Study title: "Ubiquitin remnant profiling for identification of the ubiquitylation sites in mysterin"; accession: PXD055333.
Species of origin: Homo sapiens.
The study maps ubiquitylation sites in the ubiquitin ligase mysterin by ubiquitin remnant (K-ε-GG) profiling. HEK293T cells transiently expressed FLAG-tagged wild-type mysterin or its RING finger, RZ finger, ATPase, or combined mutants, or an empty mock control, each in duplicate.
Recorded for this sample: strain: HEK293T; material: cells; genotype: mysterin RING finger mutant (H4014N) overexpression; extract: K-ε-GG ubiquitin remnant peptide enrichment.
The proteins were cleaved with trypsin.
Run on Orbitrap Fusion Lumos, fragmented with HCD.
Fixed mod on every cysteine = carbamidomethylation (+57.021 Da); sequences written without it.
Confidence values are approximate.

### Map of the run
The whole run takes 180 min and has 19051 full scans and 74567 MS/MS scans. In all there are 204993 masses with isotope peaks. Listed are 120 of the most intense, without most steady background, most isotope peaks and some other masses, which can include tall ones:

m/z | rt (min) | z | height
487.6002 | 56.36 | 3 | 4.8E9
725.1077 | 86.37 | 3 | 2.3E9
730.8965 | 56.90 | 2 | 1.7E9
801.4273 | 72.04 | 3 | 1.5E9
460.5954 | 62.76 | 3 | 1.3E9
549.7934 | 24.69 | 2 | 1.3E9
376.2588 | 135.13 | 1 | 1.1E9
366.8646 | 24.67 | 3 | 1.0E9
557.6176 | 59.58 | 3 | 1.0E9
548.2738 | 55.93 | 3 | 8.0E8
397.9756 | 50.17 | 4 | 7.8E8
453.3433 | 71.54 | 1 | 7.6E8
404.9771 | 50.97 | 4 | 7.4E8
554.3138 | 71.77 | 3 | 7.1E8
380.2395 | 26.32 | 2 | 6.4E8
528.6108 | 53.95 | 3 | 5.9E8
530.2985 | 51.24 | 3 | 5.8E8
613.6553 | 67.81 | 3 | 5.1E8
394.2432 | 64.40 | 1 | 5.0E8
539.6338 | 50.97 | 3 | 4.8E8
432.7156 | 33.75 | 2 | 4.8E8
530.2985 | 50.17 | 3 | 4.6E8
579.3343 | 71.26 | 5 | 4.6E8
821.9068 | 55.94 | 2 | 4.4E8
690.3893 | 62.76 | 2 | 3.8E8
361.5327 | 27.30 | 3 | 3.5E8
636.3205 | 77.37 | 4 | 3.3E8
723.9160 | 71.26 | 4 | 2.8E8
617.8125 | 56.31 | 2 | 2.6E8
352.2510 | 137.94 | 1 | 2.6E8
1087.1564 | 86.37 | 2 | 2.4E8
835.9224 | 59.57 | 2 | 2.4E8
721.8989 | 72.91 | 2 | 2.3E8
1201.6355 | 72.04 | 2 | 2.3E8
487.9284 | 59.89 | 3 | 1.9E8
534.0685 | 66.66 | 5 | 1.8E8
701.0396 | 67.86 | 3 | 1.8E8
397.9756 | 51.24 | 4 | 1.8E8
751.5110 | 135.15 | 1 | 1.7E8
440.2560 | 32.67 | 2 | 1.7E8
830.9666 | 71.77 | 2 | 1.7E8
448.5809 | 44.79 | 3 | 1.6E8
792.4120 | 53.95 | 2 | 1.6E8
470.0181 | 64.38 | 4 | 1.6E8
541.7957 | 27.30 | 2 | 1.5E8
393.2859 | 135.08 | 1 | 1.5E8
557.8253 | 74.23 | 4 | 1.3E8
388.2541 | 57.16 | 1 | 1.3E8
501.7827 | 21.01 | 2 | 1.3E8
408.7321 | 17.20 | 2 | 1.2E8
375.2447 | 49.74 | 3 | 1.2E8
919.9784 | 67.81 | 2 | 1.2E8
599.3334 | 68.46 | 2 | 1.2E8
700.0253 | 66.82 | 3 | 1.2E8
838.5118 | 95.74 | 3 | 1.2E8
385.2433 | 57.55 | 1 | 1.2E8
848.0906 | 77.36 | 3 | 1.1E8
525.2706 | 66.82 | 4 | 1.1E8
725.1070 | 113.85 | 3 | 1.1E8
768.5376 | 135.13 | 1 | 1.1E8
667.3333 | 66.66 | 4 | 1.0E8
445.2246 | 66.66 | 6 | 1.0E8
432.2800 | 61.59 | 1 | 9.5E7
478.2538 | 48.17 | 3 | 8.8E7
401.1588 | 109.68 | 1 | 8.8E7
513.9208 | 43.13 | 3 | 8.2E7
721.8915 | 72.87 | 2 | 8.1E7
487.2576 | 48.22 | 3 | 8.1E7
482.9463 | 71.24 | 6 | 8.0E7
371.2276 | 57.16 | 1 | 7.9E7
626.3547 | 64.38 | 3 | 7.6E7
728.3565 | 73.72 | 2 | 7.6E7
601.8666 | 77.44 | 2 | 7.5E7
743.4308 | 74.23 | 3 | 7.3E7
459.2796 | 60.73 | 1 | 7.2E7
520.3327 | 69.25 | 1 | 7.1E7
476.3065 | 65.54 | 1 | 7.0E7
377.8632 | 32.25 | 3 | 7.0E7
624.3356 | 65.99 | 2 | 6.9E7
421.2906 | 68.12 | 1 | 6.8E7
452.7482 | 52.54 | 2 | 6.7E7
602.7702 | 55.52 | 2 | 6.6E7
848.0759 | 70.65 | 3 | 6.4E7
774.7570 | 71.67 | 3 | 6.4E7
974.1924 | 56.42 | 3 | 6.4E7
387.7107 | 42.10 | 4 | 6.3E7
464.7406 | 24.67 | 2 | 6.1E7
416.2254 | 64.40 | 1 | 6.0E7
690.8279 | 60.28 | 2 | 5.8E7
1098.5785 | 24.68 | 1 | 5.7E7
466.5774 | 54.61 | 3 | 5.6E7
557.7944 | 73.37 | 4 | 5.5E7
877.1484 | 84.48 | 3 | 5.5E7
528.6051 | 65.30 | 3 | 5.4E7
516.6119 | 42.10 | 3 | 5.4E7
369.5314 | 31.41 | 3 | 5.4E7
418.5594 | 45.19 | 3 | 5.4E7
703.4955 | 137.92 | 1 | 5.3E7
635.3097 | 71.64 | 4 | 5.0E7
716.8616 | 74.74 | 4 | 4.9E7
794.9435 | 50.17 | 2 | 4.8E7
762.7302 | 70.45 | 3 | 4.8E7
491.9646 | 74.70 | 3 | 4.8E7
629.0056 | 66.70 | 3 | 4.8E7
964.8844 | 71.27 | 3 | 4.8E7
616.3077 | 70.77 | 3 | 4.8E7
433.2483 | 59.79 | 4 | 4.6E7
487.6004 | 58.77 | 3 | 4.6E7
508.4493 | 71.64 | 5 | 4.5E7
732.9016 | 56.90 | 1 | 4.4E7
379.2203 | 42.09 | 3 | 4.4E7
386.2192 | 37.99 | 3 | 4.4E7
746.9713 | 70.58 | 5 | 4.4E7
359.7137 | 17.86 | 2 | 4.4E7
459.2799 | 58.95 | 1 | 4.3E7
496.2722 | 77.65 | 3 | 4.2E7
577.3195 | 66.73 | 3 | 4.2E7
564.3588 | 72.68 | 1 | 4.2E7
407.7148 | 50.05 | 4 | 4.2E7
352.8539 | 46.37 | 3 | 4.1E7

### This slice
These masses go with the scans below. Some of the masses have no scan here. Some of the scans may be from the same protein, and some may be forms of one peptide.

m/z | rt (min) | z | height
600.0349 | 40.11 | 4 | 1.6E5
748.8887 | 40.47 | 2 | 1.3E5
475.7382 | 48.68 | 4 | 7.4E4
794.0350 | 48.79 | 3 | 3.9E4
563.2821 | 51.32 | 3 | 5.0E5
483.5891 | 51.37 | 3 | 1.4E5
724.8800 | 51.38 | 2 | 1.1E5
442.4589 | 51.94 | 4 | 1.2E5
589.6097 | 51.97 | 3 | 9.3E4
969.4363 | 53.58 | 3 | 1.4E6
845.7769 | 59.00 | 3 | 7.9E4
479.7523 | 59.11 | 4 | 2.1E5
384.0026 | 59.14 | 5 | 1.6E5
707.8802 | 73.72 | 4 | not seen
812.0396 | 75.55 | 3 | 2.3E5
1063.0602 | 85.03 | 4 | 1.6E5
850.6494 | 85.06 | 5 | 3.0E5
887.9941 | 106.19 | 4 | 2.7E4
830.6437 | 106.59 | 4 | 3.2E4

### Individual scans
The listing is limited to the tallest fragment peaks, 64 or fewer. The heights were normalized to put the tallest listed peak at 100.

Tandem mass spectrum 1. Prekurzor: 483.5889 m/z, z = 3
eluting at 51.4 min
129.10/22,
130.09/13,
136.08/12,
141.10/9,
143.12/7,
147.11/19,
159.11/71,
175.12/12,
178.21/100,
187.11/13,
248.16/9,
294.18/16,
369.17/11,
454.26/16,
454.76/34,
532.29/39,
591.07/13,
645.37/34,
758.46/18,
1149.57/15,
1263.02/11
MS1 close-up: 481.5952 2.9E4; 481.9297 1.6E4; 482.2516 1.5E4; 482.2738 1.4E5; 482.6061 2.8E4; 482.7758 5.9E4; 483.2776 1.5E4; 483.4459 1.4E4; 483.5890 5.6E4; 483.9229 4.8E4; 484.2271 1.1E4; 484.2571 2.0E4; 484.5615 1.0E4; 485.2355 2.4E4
Top hit: SVIGSSCLIK[GG]DR
Confidence in the match: confident
Fragment assignments: a2 159.11 | y1 175.12 | b2 187.11 | y3 532.29 | y4 645.37 | y5 758.46 | y9 1149.57

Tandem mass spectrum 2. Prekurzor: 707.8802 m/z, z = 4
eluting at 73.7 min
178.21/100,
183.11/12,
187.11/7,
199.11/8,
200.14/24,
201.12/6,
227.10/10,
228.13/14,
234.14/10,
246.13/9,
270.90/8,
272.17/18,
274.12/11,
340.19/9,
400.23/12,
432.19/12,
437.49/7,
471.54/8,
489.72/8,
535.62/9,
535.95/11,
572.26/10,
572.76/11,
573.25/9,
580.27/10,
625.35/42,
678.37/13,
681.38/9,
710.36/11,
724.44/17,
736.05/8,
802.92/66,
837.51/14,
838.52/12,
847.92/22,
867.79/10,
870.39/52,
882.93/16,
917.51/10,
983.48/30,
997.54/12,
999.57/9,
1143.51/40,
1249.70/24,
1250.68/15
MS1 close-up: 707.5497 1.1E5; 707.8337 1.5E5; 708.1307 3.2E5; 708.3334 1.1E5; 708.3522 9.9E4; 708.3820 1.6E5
Top hit: QVPK[GG]LLSALCPEEPPVHSSAQIVSK
Confidence in the match: possible
Fragment assignments: a2 200.14 | b2 228.13 | y2 234.14 | y15³⁺ 535.62 | y15³⁺ M+1 535.95 | y12²⁺ 625.35 | int. PK[GG]LLSA 724.44 | y15²⁺ 802.92 | y23³⁺ 867.79 | y16²⁺ 882.93 | y12 1249.70
Probably co-isolated: TGICICFYQPR, charge 2, m/z 707.83; its peaks: b4 432.19 | y6 870.39 | y7 983.48 | y8 1143.51

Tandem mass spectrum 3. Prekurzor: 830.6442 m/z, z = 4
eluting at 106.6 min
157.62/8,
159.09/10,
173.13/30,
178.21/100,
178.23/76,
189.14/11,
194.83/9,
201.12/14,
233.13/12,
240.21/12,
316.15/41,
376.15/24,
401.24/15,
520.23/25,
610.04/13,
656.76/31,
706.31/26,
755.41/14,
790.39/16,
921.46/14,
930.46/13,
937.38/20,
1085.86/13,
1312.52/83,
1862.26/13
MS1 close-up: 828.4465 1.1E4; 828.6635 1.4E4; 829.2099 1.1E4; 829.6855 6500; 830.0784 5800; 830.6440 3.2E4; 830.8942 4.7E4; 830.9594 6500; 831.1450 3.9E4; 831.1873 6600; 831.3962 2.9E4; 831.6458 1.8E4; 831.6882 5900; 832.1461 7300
Top hit: SLDIYSFIK[GG]EANTLNLAPYDACWNACR
Confidence in the match: possible
Fragment assignments: imm. W 159.09 | a2 173.13 | b2 201.12 | b3 316.15 | int. PYD 376.15 | y4 520.23 | y10²⁺ 656.76 | y5 706.31 | b13-NH3²⁺ 790.39 | y7 937.38 | y10 1312.52

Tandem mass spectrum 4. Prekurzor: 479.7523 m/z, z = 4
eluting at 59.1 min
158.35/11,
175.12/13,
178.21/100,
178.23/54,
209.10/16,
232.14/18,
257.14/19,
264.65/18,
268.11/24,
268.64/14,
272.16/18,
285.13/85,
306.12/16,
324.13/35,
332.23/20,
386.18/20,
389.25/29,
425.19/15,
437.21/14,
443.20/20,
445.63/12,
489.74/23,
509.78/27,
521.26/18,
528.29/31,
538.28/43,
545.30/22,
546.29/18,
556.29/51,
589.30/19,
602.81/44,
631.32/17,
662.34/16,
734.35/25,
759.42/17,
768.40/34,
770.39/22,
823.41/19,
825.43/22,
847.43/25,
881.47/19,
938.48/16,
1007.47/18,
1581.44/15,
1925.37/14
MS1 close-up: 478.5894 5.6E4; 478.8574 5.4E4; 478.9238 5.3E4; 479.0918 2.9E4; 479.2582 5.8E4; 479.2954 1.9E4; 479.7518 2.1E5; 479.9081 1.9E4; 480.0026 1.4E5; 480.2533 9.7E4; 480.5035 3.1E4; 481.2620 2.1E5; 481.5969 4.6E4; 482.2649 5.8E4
Top hit: FHTGLVDAHLYCLK[GG]K
Confidence in the match: probable
Fragment assignments: a2 257.14 | int. TGL 272.16 | b2 285.13 | int. DAH 324.13 | b3 386.18 | y2 389.25 | b4-H2O 425.19 | b4 443.20 | b9²⁺ 489.74 | a5 528.29 | y7²⁺ 538.28 | b10²⁺ 546.29 | b5 556.29 | y9²⁺ 631.32 | b7 770.39 | b8-H2O 823.41 | y5 825.43

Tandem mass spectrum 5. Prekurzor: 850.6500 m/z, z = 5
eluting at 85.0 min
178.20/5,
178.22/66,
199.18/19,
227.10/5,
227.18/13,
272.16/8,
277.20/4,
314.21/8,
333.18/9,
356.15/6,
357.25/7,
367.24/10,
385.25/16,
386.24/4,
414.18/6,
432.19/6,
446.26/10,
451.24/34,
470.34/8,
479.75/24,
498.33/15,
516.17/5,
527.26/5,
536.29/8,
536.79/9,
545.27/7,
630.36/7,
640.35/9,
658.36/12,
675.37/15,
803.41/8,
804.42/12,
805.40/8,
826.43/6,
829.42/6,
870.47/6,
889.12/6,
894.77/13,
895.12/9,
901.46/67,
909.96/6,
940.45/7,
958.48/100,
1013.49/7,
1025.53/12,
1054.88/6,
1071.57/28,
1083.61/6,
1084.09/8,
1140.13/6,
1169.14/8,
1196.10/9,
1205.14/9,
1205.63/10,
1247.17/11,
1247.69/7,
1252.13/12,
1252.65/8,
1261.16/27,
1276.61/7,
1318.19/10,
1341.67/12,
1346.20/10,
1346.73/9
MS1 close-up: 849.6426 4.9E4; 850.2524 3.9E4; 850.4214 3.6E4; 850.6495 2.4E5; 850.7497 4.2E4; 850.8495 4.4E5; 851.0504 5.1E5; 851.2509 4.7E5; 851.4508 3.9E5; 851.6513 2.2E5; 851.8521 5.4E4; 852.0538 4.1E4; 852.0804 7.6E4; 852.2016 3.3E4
Top hit: LLSALCPEEPPVHSSAQIVSK[GG]HLVGVDSLIGPETQIGEK
Confidence in the match: probable
Fragment assignments: a2 199.18 | int. PE 227.10 | b2 227.18 | int. LSA 272.16 | b3 314.21 | y3 333.18 | int. PEE 356.15 | a4 357.25 | b4-H2O 367.24 | b4 385.25 | int. SALC 432.19 | y4 446.26 | y8²⁺ 451.24 | a5 470.34 | y9²⁺ 479.75 | b5 498.33 | y10²⁺ 536.29 | y10²⁺ M+1 536.79 | b6-H2O 640.35 | b6 658.36 | y6 675.37 | y8 901.46 | y9 958.48 | b9 1013.49 | y10 1071.57

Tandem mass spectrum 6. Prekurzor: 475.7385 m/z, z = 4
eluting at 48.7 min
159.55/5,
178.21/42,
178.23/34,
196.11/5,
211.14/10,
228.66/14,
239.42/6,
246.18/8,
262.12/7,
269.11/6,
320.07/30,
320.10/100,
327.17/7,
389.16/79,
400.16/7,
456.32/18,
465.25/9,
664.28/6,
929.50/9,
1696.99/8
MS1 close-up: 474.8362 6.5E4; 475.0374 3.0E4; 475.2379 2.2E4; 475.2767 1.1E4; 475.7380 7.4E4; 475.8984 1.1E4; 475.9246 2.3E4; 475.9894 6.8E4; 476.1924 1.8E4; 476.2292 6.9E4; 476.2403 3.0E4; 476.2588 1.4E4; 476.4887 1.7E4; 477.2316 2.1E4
Top hit: VMHCLDK[GG]STEEPIVK
Confidence in the match: possible
Fragment assignments: y4²⁺ 228.66 | y2 246.18 | y4 456.32

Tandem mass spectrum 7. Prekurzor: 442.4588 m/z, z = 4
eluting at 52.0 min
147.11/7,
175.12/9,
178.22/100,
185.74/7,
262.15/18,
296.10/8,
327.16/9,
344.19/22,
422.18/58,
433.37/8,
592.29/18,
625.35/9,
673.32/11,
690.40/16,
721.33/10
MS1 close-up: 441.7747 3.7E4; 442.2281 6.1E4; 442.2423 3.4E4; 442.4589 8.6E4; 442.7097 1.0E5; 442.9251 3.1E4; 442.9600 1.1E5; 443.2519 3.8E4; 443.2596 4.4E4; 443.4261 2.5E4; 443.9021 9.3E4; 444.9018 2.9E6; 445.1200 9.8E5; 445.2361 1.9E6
Top hit: CYVHIMK[GG]EGLCSR
Confidence in the match: confident
Fragment assignments: y1 175.12 | y2 262.15 | a2 296.10 | y3 422.18 | y5 592.29 | y6 721.33

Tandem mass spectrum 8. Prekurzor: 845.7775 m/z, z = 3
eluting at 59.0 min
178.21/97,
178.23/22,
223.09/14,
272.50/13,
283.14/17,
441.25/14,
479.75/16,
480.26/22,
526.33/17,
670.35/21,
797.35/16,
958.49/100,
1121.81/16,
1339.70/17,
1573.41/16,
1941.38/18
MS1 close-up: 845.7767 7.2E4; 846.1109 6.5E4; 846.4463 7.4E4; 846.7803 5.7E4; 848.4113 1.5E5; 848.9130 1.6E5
Top hit: LK[GG]VAPGPSSGSTPGQVPGSSALSSPR
Confidence in the match: possible
Fragment assignments: int. PGQ 283.14 | y10²⁺ 479.75 | b4 526.33 | y14²⁺ 670.35 | y10 958.49 | y14 1339.70

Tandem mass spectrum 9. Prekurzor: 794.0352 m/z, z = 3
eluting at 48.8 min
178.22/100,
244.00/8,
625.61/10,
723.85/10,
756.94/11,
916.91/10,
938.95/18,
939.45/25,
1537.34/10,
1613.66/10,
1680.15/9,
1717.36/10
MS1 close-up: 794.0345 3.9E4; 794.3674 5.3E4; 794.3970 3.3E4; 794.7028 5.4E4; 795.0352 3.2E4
Top hit: [Gln->pyro-Glu]-QFSSASSQQGQEEKEEDLK[GG]K
Confidence in the match: unlikely
Competing matches: [Gln->pyro-Glu]-QFSSASSQQGQEEK[GG]EEDLKK (unlikely)
Same sequence; the site is what is uncertain.
Fragment assignments (best match): y11²⁺ 723.85 | y15²⁺ 938.95 | y15²⁺ M+1 939.45

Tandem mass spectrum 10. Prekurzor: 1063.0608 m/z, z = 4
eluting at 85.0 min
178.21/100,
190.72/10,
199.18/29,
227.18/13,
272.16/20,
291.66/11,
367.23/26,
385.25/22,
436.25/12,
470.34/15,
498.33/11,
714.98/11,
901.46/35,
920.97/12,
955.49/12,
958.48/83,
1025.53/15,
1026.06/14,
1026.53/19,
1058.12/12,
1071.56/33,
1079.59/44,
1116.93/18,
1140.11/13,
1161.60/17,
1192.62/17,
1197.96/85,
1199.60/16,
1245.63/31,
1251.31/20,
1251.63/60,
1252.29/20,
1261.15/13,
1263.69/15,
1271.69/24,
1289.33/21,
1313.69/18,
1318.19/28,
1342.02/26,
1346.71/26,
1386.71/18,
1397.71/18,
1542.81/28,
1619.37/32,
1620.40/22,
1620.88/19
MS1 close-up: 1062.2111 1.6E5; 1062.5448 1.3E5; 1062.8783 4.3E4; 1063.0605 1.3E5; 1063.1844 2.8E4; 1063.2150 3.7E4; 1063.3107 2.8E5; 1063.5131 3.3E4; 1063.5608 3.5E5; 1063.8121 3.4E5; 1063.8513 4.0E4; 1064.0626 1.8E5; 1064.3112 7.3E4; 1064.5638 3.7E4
Same neutral mass as scan 5, at another charge and at about the same time. Shared peaks include that scan's b2, b4, b5, y8, y9 and y10.
Top hit: LLSALCPEEPPVHSSAQIVSK[GG]HLVGVDSLIGPETQIGEK
Confidence in the match: probable
Fragment assignments: a2 199.18 | b2 227.18 | int. LSA 272.16 | b4-H2O 367.23 | b4 385.25 | a5 470.34 | b5 498.33 | y8 901.46 | y9 958.48 | y10 1071.56 | y30³⁺ 1079.59 | b31³⁺ 1116.93 | y33³⁺ 1197.96 | y34³⁺ 1251.31 | y34³⁺ M+1 1251.63 | y12 1271.69 | y13 1386.71 | y15 1542.81

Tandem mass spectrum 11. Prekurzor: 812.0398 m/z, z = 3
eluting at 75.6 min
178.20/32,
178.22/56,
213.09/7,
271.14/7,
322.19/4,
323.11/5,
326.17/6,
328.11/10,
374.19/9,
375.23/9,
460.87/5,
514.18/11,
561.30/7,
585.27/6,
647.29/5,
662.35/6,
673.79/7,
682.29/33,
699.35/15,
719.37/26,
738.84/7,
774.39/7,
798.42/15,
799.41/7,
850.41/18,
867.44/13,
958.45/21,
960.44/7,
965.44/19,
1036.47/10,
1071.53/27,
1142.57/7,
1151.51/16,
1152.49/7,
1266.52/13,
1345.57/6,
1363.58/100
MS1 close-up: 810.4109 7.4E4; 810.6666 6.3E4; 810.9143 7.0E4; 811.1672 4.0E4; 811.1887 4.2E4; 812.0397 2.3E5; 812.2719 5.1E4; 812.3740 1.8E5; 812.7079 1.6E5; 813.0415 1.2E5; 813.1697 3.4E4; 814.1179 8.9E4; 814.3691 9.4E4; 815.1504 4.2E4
Top hit: MK[GG]PDIVCIPDDADMGTADSLR
Confidence in the match: confident
Fragment assignments: int. PD 213.09 | int. PDI 326.17 | int. PDD 328.11 | b2 374.19 | y3 375.23 | int. PDDAD 514.18 | y5 561.30 | int. PDIVC 585.27 | y6 662.35 | y13-NH3²⁺ 673.79 | y13²⁺ 682.29 | b5 699.35 | y7 719.37 | y14²⁺ 738.84 | b6 798.42 | y8 850.41 | b7 958.45 | y9 965.44 | y10 1036.47 | b8 1071.53 | y11 1151.51 | y12 1266.52 | y13-H2O 1345.57 | y13 1363.58

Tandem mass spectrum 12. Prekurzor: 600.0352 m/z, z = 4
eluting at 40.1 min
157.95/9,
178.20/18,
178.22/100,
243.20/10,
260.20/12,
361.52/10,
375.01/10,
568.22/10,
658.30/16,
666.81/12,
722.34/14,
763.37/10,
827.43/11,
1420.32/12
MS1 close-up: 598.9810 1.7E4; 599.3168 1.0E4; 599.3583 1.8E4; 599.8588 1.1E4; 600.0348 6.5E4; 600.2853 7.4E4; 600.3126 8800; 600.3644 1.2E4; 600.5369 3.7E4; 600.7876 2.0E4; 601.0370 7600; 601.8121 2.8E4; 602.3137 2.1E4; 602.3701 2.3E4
Top hit: K[GG]QFSSASSQQGQEEKEEDLK
Confidence in the match: possible
Competing matches: KQFSSASSQQGQEEK[GG]EEDLK (unlikely)
Same sequence; the site is what is uncertain.
Fragment assignments (best match): y2 260.20 | y11-NH3²⁺ 658.30 | y11²⁺ 666.81 | y12-NH3²⁺ 722.34 | b6 763.37

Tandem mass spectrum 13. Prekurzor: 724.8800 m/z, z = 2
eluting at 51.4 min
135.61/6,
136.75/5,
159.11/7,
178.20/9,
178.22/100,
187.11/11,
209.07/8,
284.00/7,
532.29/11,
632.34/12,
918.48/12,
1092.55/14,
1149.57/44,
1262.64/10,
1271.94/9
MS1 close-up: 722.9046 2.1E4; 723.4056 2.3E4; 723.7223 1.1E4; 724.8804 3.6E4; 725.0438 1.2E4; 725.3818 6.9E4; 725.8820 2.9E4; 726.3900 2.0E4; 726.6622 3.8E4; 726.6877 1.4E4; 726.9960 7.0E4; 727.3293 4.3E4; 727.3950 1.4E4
The same neutral mass as scan 1, in a different charge state and at about the same time. Shared peaks include scan 1's b2, y3 and y9.
Top hit: SVIGSSCLIK[GG]DR
Confidence in the match: probable
Fragment assignments: a2 159.11 | b2 187.11 | y3 532.29 | y6 918.48 | y8 1092.55 | y9 1149.57 | y10 1262.64

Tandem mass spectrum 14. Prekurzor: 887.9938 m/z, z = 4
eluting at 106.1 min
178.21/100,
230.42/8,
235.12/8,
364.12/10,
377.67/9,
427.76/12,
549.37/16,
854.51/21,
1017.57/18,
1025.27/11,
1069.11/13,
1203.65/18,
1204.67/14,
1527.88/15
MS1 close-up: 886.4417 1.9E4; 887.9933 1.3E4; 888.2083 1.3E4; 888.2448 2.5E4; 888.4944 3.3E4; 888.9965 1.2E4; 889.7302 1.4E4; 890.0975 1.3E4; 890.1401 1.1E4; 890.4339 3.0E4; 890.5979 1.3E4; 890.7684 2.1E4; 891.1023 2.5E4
Top hit: M[Oxidation]TDLTSSIPKPLLPVGNK[GG]PLIWYPLNLLER
Confidence in the match: unlikely
Competing matches: M[Oxidation]TDLTSSIPK[GG]PLLPVGNKPLIWYPLNLLER (unlikely)
Same sequence; the site is what is uncertain.
Fragment assignments (best match): b3 364.12 | y7²⁺ 427.76 | int. PKPLL 549.37 | y7 854.51 | y8 1017.57 | y9 1203.65 | y26-H2O²⁺ 1527.88

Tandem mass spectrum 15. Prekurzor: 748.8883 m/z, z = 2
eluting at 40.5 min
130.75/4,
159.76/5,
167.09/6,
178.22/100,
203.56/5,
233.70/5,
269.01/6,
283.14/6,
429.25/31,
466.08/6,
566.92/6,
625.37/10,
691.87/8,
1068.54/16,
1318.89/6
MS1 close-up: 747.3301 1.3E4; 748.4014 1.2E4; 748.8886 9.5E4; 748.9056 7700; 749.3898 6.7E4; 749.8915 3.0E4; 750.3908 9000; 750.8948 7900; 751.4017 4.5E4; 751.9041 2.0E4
Top hit: K[GG]GQDSIEPVPGQK
Confidence in the match: possible
Fragment assignments: b2-NH3 283.14 | y4 429.25 | y6 625.37 | b9 1068.54

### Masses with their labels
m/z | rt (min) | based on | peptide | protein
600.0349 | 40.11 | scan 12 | K[GG]QFSSASSQQGQEEKEEDLK (only a guess) | EIF2B3, if the peptide is right
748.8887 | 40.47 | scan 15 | K[GG]GQDSIEPVPGQK (uncertain) | EIF2B3, if the peptide is right
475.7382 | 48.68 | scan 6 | VMHCLDK[GG]STEEPIVK (uncertain) | CUL3, if the peptide is right
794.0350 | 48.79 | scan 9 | [Gln->pyro-Glu]-QFSSASSQQGQEEKEEDLK[GG]K (only a guess) | EIF2B3, if the peptide is right
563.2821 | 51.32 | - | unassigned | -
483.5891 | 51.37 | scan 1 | SVIGSSCLIK[GG]DR | EIF2B3
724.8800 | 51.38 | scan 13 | SVIGSSCLIK[GG]DR | EIF2B3
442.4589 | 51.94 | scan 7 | CYVHIMK[GG]EGLCSR | EIF2B3
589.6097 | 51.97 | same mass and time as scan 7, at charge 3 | CYVHIMK[GG]EGLCSR | EIF2B3
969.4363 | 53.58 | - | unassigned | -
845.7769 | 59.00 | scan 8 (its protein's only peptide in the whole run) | LK[GG]VAPGPSSGSTPGQVPGSSALSSPR (uncertain) | NAV1, if the peptide is right (rests on one peptide)
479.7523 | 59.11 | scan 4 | FHTGLVDAHLYCLK[GG]K | EIF2B3
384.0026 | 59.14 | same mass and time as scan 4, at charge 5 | FHTGLVDAHLYCLK[GG]K | EIF2B3
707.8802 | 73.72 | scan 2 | QVPK[GG]LLSALCPEEPPVHSSAQIVSK (uncertain) | EIF2B3, if the peptide is right
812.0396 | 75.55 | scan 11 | MK[GG]PDIVCIPDDADMGTADSLR | EIF2B3
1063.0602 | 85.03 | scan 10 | LLSALCPEEPPVHSSAQIVSK[GG]HLVGVDSLIGPETQIGEK | EIF2B3
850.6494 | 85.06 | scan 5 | LLSALCPEEPPVHSSAQIVSK[GG]HLVGVDSLIGPETQIGEK | EIF2B3
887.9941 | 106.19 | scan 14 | M[Oxidation]TDLTSSIPKPLLPVGNK[GG]PLIWYPLNLLER (only a guess) | EIF2B3, if the peptide is right
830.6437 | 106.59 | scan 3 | SLDIYSFIK[GG]EANTLNLAPYDACWNACR (uncertain) | EIF2B3, if the peptide is right

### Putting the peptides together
- Scans 1, 4, 5, 7, 10, 11 and 13: 5 peptides of Translation initiation factor eIF2B subunit gamma (EIF2B3, Q9NR50). These scans cover residues 71-91, 195-209, 300-312, 329-367 and 373-384 of its 452 residues. Scans 2, 3, 9, 12, 14 and 15 may belong here too.